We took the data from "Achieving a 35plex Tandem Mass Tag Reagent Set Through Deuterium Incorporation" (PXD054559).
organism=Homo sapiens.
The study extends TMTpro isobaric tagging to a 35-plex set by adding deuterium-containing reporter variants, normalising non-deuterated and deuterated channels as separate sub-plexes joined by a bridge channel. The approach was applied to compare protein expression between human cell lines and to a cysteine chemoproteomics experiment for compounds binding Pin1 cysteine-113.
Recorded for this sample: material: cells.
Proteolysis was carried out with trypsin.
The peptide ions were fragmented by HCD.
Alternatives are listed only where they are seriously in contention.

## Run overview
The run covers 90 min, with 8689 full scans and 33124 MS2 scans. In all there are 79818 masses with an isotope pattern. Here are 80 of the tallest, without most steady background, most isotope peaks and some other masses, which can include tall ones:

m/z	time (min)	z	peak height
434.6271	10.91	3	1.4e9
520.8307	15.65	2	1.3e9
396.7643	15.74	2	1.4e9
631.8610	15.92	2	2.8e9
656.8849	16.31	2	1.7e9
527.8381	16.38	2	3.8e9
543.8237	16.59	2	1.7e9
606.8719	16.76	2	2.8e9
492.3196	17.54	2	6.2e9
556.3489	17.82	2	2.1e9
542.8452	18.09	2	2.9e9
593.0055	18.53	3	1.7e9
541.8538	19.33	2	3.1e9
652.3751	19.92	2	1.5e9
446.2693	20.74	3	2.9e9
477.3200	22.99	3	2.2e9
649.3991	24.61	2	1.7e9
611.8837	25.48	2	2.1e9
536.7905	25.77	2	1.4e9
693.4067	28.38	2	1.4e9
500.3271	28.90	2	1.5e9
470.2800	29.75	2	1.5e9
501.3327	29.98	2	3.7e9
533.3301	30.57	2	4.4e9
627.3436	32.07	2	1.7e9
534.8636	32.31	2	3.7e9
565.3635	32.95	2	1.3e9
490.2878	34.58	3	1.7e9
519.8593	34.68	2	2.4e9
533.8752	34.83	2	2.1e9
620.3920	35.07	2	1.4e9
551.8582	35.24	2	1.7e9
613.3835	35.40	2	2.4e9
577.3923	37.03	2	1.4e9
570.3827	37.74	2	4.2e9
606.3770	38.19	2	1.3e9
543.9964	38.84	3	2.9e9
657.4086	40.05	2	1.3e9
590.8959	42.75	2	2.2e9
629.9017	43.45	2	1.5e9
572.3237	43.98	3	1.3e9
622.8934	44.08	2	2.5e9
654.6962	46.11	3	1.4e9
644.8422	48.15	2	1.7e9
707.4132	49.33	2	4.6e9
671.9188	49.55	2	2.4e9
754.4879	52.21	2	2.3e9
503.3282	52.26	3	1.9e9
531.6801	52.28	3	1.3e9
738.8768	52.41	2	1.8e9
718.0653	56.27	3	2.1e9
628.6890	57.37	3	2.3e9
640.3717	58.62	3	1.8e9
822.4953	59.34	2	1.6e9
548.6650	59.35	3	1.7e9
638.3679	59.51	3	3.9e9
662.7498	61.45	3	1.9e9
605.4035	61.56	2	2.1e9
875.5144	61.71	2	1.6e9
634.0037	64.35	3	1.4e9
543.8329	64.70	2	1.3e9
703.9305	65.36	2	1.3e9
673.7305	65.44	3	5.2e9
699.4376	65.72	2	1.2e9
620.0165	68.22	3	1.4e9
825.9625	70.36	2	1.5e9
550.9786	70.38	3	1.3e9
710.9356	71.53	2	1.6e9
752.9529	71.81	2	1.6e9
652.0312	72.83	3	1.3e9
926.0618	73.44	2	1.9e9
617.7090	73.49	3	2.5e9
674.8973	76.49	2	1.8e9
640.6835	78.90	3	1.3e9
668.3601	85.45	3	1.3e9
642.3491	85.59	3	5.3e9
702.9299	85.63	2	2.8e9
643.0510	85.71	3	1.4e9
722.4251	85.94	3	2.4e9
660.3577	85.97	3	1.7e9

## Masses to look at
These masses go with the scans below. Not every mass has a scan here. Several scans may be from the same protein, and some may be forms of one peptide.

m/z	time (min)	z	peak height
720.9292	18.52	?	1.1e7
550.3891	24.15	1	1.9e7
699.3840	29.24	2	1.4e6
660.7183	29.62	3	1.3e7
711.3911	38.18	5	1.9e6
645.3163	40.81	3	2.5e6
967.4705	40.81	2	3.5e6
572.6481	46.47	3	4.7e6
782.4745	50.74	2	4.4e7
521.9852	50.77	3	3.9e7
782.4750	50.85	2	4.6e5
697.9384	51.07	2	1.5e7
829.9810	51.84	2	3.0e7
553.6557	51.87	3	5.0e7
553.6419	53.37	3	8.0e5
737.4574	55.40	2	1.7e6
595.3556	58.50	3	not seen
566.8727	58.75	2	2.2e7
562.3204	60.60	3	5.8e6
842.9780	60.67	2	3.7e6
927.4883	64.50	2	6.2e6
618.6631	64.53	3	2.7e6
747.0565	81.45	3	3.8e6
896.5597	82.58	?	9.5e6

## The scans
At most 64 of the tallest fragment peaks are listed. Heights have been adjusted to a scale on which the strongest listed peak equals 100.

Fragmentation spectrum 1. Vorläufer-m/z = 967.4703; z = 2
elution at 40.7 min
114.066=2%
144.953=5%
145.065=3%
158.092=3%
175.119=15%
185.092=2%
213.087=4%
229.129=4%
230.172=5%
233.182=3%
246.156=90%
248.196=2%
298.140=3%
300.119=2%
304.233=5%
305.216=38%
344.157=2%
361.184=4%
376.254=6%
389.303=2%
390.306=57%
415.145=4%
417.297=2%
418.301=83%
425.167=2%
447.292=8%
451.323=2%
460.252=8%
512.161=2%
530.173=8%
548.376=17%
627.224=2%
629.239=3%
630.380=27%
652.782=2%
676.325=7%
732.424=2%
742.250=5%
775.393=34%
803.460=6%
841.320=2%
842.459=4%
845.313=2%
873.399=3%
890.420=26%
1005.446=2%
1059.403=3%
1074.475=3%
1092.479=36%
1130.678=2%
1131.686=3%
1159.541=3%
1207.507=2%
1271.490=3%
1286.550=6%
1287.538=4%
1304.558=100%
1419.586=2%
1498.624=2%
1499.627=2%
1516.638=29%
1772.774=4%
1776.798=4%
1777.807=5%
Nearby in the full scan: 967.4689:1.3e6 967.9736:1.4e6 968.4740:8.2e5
Ranking:
1) [+304.2071]-IPDPDSDDVSEVDAR, 99%
Protein: SWI/SNF-related matrix-associated actin-dependent regulator of chromatin subfamily A member 4 (SMARCA4, P51532)
Peak labels: 175.119 = y1, 246.156 = y2, 361.184 = y3, 460.252 = y4, 676.325 = y6, 775.393 = y7, 890.420 = y8, 1005.446 = y9, 1092.479 = y10, 1207.507 = y11, 1304.558 = y12, 652.782 = y12(2+), 1419.586 = y13, 1516.638 = y14, 418.301 = b1, 630.380 = b3, 842.459 = b5, 1159.541 = b8, 158.092 = y1-NH3, 229.129 = y2-NH3, 344.157 = y3-NH3, 873.399 = y8-NH3, 1074.475 = y10-H2O, 1286.550 = y12-H2O, 1287.538 = y12-NH3, 1498.624 = y14-H2O, 390.306 = a1, 185.092 = internal PD-CO, 213.087 = internal PD, 300.119 = internal PDS, 415.145 = internal DPDS, 425.167 = internal PDPD, 530.173 = internal PDSDD, 627.224 = internal PDPDSD, 629.239 = internal PDSDDV, 305.216 = tag ion, 1499.627 = y14-H2O isotope

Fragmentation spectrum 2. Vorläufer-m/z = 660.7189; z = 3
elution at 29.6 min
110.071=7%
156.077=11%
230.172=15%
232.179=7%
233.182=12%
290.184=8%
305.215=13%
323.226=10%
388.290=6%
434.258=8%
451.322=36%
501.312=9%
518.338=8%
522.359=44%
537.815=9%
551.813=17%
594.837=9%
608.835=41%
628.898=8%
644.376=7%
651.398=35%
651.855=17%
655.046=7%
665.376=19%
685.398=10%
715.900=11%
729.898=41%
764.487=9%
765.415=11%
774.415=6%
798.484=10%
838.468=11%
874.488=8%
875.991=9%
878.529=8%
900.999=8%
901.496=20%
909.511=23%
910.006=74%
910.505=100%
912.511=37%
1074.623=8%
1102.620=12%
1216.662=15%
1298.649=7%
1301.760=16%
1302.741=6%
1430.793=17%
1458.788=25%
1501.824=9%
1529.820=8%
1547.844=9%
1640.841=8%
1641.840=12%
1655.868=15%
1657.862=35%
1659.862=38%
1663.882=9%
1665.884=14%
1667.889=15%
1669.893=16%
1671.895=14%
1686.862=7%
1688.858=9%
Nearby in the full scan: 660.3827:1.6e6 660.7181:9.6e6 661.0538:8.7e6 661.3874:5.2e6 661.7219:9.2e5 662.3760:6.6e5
Ranking:
1) [+304.2071]-GRPSLTGENLEAK[+304.2071], 99%
Protein: Uncharacterized protein KIAA1671 (KIAA1671, Q9BY89)
Peak labels: 451.322 = y1, 522.359 = y2, 651.398 = y3, 764.487 = y4, 878.529 = y5, 518.338 = b2, 1102.620 = b8, 551.813 = b8(2+), 1216.662 = b9, 608.835 = b9(2+), 665.376 = b10(2+), 1458.788 = b11, 729.898 = b11(2+), 1529.820 = b12, 765.415 = b12(2+), 501.312 = b2-NH3, 685.398 = b4-NH3, 798.484 = b5-NH3, 1074.623 = a8, 1430.793 = a11, 1501.824 = a12, 655.046 = parent-NH3(3+), 305.215 = tag ion

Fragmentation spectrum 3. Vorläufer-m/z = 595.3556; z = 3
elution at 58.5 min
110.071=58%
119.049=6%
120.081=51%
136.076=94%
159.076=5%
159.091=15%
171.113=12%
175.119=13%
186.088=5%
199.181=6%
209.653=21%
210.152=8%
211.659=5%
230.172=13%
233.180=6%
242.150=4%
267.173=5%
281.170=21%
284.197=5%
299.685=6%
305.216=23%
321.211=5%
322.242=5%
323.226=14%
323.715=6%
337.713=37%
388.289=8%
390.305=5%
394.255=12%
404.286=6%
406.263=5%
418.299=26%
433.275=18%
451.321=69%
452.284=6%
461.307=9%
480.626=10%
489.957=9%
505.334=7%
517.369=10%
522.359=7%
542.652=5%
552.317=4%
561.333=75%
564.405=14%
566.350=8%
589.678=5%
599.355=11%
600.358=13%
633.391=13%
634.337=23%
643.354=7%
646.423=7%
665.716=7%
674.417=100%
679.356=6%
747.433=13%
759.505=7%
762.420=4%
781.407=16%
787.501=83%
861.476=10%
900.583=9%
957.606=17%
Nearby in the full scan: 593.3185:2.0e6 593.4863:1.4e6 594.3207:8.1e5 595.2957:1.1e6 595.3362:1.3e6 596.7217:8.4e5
Ranking: none found

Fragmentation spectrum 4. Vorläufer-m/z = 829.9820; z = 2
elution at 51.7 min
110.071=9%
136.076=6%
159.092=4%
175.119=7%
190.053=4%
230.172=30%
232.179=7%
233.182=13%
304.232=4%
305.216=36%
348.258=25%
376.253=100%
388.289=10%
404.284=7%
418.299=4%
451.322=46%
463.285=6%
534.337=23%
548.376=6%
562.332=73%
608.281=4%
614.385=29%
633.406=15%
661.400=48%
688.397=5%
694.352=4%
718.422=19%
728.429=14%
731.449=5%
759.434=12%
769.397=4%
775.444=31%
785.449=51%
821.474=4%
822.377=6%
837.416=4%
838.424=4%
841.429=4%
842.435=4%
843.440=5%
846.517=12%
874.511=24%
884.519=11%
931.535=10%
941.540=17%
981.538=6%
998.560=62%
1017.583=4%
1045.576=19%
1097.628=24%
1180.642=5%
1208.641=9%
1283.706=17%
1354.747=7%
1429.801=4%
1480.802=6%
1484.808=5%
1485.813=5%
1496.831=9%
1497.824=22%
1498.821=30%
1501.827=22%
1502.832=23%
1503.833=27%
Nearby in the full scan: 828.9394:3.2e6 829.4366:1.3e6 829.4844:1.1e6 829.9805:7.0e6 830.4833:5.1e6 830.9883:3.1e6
Ranking:
1) [+304.2071]-AWVGGVGNYK[+304.2071], 99%
Protein: Branched-chain-amino-acid aminotransferase, mitochondrial (BCAT2, O15382)
Peak labels: 451.322 = y1, 614.385 = y2, 728.429 = y3, 785.449 = y4, 884.519 = y5, 941.540 = y6, 998.560 = y7, 1097.628 = y8, 1283.706 = y9, 376.253 = b1, 562.332 = b2, 661.400 = b3, 718.422 = b4, 775.444 = b5, 874.511 = b6, 931.535 = b7, 1045.576 = b8, 1208.641 = b9, 981.538 = y7-NH3, 348.258 = a1, 534.337 = a2, 633.406 = a3, 846.517 = a6, 1017.583 = a8, 1180.642 = a9, 821.474 = parent-NH3(2+), 136.076 = Imm-Y, 159.092 = Imm-W, 305.216 = tag ion

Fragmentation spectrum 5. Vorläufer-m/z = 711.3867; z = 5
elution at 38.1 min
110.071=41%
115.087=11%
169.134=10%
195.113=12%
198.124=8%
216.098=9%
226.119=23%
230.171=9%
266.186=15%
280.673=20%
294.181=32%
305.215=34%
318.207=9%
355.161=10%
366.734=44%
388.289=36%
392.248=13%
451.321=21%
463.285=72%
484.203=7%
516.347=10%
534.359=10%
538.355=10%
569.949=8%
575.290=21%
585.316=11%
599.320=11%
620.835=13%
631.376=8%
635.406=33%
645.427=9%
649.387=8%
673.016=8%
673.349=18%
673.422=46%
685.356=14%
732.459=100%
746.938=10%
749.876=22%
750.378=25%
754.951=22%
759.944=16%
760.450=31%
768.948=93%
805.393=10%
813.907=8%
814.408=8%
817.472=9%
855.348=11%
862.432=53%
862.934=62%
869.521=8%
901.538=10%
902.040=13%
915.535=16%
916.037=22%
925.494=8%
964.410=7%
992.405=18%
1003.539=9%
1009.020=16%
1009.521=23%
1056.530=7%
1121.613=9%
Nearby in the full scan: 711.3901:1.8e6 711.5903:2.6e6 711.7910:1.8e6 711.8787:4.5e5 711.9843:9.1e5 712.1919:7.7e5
Ranking:
1) [+304.2071]-SAPLSQDTK[+304.2071]PPVPQEEAGQDHPPSK[+304.2071], 99%
Protein: Uncharacterized protein KIAA1671 (KIAA1671, Q9BY89)
Peak labels: 451.321 = y1, 538.355 = y2, 635.406 = y3, 318.207 = y3(2+), 732.459 = y4, 366.734 = y4(2+), 869.521 = y5, 585.316 = y8(2+), 620.835 = y9(2+), 685.356 = y10(2+), 749.876 = y11(2+), 813.907 = y12(2+), 862.432 = y13(2+), 575.290 = y13(3+), 1009.020 = y16(2+), 673.016 = y16(3+), 392.248 = b1, 463.285 = b2, 673.422 = b4, 760.450 = b5, 1003.539 = b7, 768.948 = b9(2+), 817.472 = b10(2+), 915.535 = b12(2+), 805.393 = y12-NH3(2+), 759.944 = b9-H2O(2+), 645.427 = a4, 195.113 = internal PP, 198.124 = internal PQ-CO, 216.098 = internal SQ, 226.119 = internal PQ, 294.181 = internal PPV, 355.161 = internal PQE, 484.203 = internal PQEE, 516.347 = internal TK[+304.2071]-H2O, 534.359 = internal TK[+304.2071], 631.376 = internal DTK[+304.2071]-H2O, 649.387 = internal DTK[+304.2071], 110.071 = Imm-H, 305.215 = tag ion, 673.349 = y16(3+) isotope, 750.378 = y11(2+) isotope, 814.408 = y12(2+) isotope, 862.934 = y13(2+) isotope, 916.037 = b12(2+) isotope, 1009.521 = y16(2+) isotope

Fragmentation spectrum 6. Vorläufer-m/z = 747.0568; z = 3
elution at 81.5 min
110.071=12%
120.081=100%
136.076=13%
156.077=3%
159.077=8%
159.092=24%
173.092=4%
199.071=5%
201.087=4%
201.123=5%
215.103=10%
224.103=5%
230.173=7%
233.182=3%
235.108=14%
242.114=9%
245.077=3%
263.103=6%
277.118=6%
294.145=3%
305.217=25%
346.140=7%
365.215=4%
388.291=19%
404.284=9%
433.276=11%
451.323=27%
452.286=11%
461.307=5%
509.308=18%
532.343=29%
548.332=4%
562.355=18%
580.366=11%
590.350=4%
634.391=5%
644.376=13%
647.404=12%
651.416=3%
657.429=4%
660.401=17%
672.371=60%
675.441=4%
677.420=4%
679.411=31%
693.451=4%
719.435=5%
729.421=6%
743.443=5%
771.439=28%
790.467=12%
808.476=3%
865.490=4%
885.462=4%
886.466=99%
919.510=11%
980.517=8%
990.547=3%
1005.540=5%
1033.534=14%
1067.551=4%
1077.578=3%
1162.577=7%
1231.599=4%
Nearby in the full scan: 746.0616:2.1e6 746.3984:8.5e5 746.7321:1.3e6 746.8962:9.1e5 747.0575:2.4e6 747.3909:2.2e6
Ranking: unknown

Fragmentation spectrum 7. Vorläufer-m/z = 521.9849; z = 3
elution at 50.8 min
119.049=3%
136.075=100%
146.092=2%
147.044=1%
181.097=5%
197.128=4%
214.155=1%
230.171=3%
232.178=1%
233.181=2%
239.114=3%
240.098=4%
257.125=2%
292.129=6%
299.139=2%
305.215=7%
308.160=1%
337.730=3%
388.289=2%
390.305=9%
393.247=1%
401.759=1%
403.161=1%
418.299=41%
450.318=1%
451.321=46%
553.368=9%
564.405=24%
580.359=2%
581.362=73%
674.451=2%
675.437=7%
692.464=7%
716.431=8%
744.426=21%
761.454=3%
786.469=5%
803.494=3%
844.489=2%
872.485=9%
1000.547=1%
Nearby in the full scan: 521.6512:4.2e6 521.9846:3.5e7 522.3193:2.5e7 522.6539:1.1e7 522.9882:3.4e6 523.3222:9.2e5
Ranking:
1) [+304.2071]-LYYQQLK[+304.2071], 99%
Protein: Ubiquitin carboxyl-terminal hydrolase 7 (USP7, Q93009)
Peak labels: 451.321 = y1, 564.405 = y2, 692.464 = y3, 418.299 = b1, 581.362 = b2, 744.426 = b3, 872.485 = b4, 1000.547 = b5, 674.451 = y3-H2O, 675.437 = y3-NH3, 803.494 = y4-NH3, 390.305 = a1, 553.368 = a2, 716.431 = a3, 844.489 = a4, 257.125 = internal QQ, 292.129 = internal YQ, 136.075 = Imm-Y, 305.215 = tag ion

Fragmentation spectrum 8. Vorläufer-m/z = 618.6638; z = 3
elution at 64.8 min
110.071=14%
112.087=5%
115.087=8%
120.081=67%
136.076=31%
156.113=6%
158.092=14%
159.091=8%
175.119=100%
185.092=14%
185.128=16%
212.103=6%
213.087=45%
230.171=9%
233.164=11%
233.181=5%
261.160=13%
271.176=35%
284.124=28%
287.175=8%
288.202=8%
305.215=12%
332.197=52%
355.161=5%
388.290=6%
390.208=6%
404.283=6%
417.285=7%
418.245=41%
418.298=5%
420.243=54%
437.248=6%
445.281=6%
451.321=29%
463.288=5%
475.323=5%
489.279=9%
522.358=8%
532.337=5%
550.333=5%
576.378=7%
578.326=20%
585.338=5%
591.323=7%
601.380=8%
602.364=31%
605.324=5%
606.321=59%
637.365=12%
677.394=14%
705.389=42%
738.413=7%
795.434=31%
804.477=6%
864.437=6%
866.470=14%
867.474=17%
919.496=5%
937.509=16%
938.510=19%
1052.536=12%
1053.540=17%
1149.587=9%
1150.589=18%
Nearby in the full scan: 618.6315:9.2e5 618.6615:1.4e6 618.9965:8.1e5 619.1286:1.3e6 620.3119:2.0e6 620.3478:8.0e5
Ranking:
1) [+304.2071]-DWVPDAAGTSLYVR, 99%
Protein: Branched-chain-amino-acid aminotransferase, mitochondrial (BCAT2, O15382)
Peak labels: 175.119 = y1, 437.248 = y3, 550.333 = y4, 637.365 = y5, 738.413 = y6, 795.434 = y7, 866.470 = y8, 937.509 = y9, 1052.536 = y10, 1149.587 = y11, 420.243 = b1, 606.321 = b2, 705.389 = b3, 158.092 = y1-NH3, 919.496 = y9-H2O, 578.326 = a2, 677.394 = a3, 185.092 = internal PD-CO, 213.087 = internal PD, 284.124 = internal PDA, 355.161 = internal PDAA, 112.087 = Imm-R-NH3, 136.076 = Imm-Y, 159.091 = Imm-W, 305.215 = tag ion, 938.510 = y9 isotope

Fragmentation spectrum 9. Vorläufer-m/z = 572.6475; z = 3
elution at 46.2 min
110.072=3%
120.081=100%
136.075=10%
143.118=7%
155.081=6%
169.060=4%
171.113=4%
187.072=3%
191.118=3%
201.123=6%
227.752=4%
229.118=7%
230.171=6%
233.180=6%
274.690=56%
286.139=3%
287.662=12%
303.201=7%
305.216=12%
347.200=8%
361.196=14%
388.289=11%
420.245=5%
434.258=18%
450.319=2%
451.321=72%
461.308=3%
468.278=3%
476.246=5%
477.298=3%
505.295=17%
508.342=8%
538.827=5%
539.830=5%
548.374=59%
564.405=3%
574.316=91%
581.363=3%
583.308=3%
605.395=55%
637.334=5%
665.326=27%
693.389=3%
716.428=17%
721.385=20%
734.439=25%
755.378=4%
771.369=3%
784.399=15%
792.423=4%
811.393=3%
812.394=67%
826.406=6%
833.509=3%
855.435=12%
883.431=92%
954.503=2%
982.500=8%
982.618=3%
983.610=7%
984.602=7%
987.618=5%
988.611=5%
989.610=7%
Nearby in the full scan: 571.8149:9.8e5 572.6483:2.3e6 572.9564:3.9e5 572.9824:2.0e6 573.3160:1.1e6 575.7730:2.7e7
Ranking:
1) [+304.2071]-EAC[+57.0215]FAVEGPK[+304.2071], 99%
Protein: Albumin (ALB, P02769, Bos taurus), a common contaminant
Peak labels: 451.321 = y1, 548.374 = y2, 274.690 = y2(2+), 605.395 = y3, 303.201 = y3(2+), 734.439 = y4, 833.509 = y5, 434.258 = b1, 505.295 = b2, 665.326 = b3, 812.394 = b4, 883.431 = b5, 982.500 = b6, 716.428 = y4-H2O, 477.298 = a2, 637.334 = a3, 784.399 = a4, 855.435 = a5, 954.503 = a6, 143.118 = internal AV-CO, 155.081 = internal GP, 169.060 = internal EG-H2O, 171.113 = internal AV, 187.072 = internal EG, 201.123 = internal VE-CO, 229.118 = internal VE, 286.139 = internal VEG, 120.081 = Imm-F, 305.216 = tag ion

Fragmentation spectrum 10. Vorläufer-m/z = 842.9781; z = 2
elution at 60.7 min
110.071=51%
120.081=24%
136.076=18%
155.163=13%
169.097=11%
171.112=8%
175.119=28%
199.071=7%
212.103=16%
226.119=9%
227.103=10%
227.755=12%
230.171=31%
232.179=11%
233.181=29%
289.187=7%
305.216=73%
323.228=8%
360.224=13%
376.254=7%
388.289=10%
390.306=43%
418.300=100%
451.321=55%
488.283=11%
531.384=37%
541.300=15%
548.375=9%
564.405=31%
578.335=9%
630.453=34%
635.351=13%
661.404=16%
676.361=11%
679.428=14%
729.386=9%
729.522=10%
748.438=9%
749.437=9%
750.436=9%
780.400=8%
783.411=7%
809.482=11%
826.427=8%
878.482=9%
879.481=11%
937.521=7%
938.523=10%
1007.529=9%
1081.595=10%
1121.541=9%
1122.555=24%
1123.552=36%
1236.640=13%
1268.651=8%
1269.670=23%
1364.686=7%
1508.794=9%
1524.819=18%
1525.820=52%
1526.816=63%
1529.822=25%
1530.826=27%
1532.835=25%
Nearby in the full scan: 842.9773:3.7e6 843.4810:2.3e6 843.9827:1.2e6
Ranking:
1) [+304.2071]-IC[+57.0215]GLEEDLK[+304.2071], 99%
Protein: Rho-associated protein kinase 2 (ROCK2, O75116)
Peak labels: 451.321 = y1, 564.405 = y2, 679.428 = y3, 937.521 = y5, 418.300 = b1, 578.335 = b2, 635.351 = b3, 748.438 = b4, 1121.541 = b7, 390.306 = a1, 305.216 = tag ion

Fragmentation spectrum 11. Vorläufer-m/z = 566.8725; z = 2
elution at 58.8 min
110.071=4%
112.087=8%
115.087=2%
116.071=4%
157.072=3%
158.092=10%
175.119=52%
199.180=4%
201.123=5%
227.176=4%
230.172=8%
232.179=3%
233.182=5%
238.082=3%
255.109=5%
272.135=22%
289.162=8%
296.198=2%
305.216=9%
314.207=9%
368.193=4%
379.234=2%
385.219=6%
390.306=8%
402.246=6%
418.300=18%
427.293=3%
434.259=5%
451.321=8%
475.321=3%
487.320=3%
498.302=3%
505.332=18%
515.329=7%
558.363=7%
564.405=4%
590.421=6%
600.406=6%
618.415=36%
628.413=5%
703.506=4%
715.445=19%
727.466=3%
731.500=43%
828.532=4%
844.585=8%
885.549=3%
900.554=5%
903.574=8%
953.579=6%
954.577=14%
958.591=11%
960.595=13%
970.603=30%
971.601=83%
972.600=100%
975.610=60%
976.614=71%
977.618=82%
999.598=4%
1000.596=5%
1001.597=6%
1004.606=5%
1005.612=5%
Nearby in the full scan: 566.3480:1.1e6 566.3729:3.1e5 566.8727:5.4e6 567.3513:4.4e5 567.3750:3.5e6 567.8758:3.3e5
Ranking:
1) [+304.2071]-LSLILNR, 55%
2) [+304.2071]-LSLIINR, 30%
3) [+304.2071]-ISILINR, 15%
The I/L forms fit the peaks equally well.
Protein: Albumin (ALB, P02769, Bos taurus) (or a close relative), a common contaminant
Peak labels, taking the likeliest candidate: 175.119 = y1, 289.162 = y2, 402.246 = y3, 515.329 = y4, 628.413 = y5, 715.445 = y6, 418.300 = b1, 505.332 = b2, 618.415 = b3, 731.500 = b4, 844.585 = b5, 158.092 = y1-NH3, 272.135 = y2-NH3, 385.219 = y3-NH3, 498.302 = y4-NH3, 487.320 = b2-H2O, 600.406 = b3-H2O, 390.306 = a1, 590.421 = a3, 703.506 = a4, 558.363 = parent-NH3(2+), 296.198 = internal SLI-H2O, 314.207 = internal SLI, 427.293 = internal SLIL, 112.087 = Imm-R-NH3, 305.216 = tag ion

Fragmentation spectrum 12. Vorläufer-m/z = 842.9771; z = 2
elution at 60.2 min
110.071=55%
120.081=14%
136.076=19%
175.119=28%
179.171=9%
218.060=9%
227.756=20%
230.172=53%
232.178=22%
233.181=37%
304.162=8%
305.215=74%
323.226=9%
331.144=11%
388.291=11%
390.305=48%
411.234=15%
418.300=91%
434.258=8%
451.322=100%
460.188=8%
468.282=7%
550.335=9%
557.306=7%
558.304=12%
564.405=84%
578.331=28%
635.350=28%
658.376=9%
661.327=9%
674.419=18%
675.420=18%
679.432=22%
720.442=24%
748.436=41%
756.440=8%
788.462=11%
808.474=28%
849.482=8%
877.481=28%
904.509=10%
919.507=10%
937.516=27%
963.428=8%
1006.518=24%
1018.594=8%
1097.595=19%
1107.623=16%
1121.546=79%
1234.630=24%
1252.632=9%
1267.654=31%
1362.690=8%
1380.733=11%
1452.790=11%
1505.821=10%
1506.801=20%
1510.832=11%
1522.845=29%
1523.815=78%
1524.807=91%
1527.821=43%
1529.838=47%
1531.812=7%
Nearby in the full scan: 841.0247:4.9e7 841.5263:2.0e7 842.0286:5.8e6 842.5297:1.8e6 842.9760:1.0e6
The same precursor as scan 10. Shared peaks include scan 10's b2, b3, b4, b7, y1, y2, y3 and y5.
Ranking:
1) [+304.2071]-IC[+57.0215]GLEEDLK[+304.2071], 99%
Protein: Rho-associated protein kinase 2 (ROCK2, O75116)
Peak labels: 451.322 = y1, 564.405 = y2, 679.432 = y3, 808.474 = y4, 937.516 = y5, 1107.623 = y7, 1267.654 = y8, 418.300 = b1, 578.331 = b2, 635.350 = b3, 748.436 = b4, 877.481 = b5, 1006.518 = b6, 1121.546 = b7, 1234.630 = b8, 919.507 = y5-H2O, 390.305 = a1, 550.335 = a2, 720.442 = a4, 849.482 = a5, 218.060 = internal C[+57.0215]G, 331.144 = internal C[+57.0215]GL, 460.188 = internal C[+57.0215]GLE, 305.215 = tag ion

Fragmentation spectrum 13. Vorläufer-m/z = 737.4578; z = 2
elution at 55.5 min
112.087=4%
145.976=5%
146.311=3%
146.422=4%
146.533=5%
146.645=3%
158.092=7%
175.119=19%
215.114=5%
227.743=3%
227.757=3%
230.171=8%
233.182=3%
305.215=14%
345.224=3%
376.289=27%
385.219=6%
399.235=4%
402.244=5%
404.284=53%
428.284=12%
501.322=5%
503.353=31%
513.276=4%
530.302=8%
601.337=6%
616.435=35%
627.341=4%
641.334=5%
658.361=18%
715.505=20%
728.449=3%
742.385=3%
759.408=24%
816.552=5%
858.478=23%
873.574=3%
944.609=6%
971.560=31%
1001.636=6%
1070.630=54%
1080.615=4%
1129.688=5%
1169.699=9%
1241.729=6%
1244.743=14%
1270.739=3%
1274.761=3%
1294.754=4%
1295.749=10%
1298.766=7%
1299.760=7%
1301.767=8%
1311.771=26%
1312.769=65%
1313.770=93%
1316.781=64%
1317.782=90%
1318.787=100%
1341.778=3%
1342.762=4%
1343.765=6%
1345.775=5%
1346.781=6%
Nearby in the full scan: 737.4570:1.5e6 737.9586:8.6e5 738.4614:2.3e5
Ranking:
1) [+304.2071]-VVLVTGAGAGLGR, 99%
Protein: Peroxisomal multifunctional enzyme type 2 (HSD17B4, P51659)
Peak labels: 175.119 = y1, 345.224 = y3, 402.244 = y4, 530.302 = y6, 601.337 = y7, 658.361 = y8, 759.408 = y9, 858.478 = y10, 971.560 = y11, 1070.630 = y12, 404.284 = b1, 503.353 = b2, 616.435 = b3, 715.505 = b4, 816.552 = b5, 873.574 = b6, 944.609 = b7, 1001.636 = b8, 1129.688 = b10, 158.092 = y1-NH3, 215.114 = y2-NH3, 385.219 = y4-NH3, 513.276 = y6-NH3, 641.334 = y8-NH3, 742.385 = y9-NH3, 376.289 = a1, 728.449 = parent-H2O(2+), 112.087 = Imm-R-NH3, 305.215 = tag ion

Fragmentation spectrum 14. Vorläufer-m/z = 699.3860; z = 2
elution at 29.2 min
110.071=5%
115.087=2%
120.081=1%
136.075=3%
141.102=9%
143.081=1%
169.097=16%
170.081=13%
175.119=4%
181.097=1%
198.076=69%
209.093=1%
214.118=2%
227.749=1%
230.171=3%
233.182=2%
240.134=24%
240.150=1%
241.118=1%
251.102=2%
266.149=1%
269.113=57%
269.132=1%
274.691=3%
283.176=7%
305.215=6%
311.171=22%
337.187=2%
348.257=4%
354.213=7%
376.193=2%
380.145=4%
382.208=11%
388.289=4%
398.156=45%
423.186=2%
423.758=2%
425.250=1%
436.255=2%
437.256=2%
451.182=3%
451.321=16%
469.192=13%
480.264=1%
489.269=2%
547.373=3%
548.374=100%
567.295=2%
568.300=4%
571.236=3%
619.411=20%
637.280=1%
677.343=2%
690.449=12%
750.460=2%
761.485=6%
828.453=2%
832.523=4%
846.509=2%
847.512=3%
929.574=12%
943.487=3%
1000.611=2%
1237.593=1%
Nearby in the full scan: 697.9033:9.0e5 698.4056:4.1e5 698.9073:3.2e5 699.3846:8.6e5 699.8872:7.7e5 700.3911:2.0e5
Ranking: not identified

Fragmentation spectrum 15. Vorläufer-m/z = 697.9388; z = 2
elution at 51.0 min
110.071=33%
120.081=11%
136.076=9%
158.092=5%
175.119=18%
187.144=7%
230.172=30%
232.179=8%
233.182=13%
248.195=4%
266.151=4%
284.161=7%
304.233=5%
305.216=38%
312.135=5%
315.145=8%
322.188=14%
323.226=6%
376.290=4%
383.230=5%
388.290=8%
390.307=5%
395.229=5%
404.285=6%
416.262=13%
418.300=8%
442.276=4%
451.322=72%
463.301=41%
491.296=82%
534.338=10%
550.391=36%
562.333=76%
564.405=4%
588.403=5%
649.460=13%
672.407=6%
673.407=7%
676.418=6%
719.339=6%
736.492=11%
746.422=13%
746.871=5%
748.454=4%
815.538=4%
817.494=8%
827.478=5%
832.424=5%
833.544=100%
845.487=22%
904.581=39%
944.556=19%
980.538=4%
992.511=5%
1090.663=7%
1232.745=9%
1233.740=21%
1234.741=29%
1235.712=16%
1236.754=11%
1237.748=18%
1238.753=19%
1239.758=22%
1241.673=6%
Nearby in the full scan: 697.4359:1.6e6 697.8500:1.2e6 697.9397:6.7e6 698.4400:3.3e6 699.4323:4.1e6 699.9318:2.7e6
Ranking:
1) [+304.2071]-WAPSVVK[+304.2071], 99%
Protein: SWI/SNF-related matrix-associated actin-dependent regulator of chromatin subfamily A member 4 (SMARCA4, P51532) (or a close relative)
Peak labels: 451.322 = y1, 550.391 = y2, 649.460 = y3, 736.492 = y4, 833.544 = y5, 904.581 = y6, 491.296 = b1, 562.333 = b2, 746.422 = b4, 845.487 = b5, 944.556 = b6, 815.538 = y5-H2O, 827.478 = b5-H2O, 463.301 = a1, 534.338 = a2, 817.494 = a5, 266.151 = internal PSV-H2O, 284.161 = internal PSV, 383.230 = internal PSVV, 305.216 = tag ion

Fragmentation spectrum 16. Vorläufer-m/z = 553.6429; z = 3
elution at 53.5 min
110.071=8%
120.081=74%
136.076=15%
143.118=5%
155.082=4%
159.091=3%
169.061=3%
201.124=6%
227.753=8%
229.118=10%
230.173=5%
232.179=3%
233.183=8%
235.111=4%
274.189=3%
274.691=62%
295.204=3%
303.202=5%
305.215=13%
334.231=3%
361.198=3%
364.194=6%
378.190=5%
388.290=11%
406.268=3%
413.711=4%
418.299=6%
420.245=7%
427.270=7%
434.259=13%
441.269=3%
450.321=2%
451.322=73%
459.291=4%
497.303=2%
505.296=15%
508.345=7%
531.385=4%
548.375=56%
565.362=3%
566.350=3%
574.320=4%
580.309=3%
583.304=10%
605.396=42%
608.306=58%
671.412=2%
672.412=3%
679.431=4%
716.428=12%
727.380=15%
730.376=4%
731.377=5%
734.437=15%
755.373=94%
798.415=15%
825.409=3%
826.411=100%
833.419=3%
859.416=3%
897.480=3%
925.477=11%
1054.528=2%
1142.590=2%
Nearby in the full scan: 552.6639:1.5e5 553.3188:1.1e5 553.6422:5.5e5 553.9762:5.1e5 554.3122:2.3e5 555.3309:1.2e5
Relative to scan 9, the neutral mass is about 57.01 Da lighter. The peaks in common include that scan's b1, b2, y1, y2, y2(2+), y3, y3(2+) and y4. Moved by the same mass: scan 9's b3 to 608.306, b4 to 755.373, b5 to 826.411, b6 to 925.477.
Ranking:
1) [+304.2071]-EACFAVEGPK[+304.2071], 99%
Protein: Albumin (ALB, P02769, Bos taurus), a common contaminant
Peak labels: 451.322 = y1, 548.375 = y2, 274.691 = y2(2+), 605.396 = y3, 303.202 = y3(2+), 734.437 = y4, 434.259 = b1, 505.296 = b2, 608.306 = b3, 755.373 = b4, 826.411 = b5, 925.477 = b6, 1054.528 = b7, 716.428 = y4-H2O, 580.309 = a3, 727.380 = a4, 798.415 = a5, 897.480 = a6, 155.082 = internal GP, 201.124 = internal VE-CO, 229.118 = internal VE, 120.081 = Imm-F, 305.215 = tag ion

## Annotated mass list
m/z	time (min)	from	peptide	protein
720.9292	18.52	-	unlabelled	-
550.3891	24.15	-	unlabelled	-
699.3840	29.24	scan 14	unlabelled	-
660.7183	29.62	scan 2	[+304.2071]-GRPSLTGENLEAK[+304.2071]	KIAA1671
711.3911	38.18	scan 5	[+304.2071]-SAPLSQDTK[+304.2071]PPVPQEEAGQDHPPSK[+304.2071]	KIAA1671
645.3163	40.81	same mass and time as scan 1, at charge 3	[+304.2071]-IPDPDSDDVSEVDAR	SMARCA4
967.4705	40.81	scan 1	[+304.2071]-IPDPDSDDVSEVDAR	SMARCA4
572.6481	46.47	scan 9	[+304.2071]-EAC[+57.0215]FAVEGPK[+304.2071]	ALB of Bos taurus, a contaminant
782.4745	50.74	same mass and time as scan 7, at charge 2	[+304.2071]-LYYQQLK[+304.2071]	USP7
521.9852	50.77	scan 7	[+304.2071]-LYYQQLK[+304.2071]	USP7
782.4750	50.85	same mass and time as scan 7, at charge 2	[+304.2071]-LYYQQLK[+304.2071]	USP7
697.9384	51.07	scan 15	[+304.2071]-WAPSVVK[+304.2071]	SMARCA4 (or a close relative)
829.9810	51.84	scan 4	[+304.2071]-AWVGGVGNYK[+304.2071]	BCAT2
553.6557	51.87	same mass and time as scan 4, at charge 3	[+304.2071]-AWVGGVGNYK[+304.2071]	BCAT2
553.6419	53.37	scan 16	[+304.2071]-EACFAVEGPK[+304.2071]	ALB of Bos taurus, a contaminant
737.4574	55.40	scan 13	[+304.2071]-VVLVTGAGAGLGR	HSD17B4
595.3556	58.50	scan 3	unlabelled	-
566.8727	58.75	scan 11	[+304.2071]-LSLILNR (I or L uncertain)	ALB of Bos taurus (or a close relative), a contaminant
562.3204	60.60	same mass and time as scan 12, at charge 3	[+304.2071]-IC[+57.0215]GLEEDLK[+304.2071]	ROCK2
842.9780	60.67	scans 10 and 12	[+304.2071]-IC[+57.0215]GLEEDLK[+304.2071]	ROCK2
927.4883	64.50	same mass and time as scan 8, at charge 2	[+304.2071]-DWVPDAAGTSLYVR	BCAT2
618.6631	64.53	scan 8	[+304.2071]-DWVPDAAGTSLYVR	BCAT2
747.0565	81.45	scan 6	unlabelled	-
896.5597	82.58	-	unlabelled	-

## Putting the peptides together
- Scans 1 and 15: 2 peptides of SWI/SNF-related matrix-associated actin-dependent regulator of chromatin subfamily A member 4 (SMARCA4, P51532). These scans cover residues 690-704 and 825-831 of its 1647 residues. 1 of the peptides could also come from a close relative.
- Scans 2 and 5: 2 peptides of Uncharacterized protein KIAA1671 (KIAA1671, Q9BY89). These scans cover residues 196-220 and 1438-1450 of its 1806 residues.
- Scans 4 and 8: 2 peptides of Branched-chain-amino-acid aminotransferase, mitochondrial (BCAT2, O15382). These scans cover residues 157-170 and 220-229 of its 392 residues.
- Scans 9, 11 and 16: 2 peptides of Albumin (ALB, P02769, Bos taurus), a common contaminant. These scans cover residues 476-482 and 588-597 of its 607 residues. 1 of the peptides could also come from a close relative.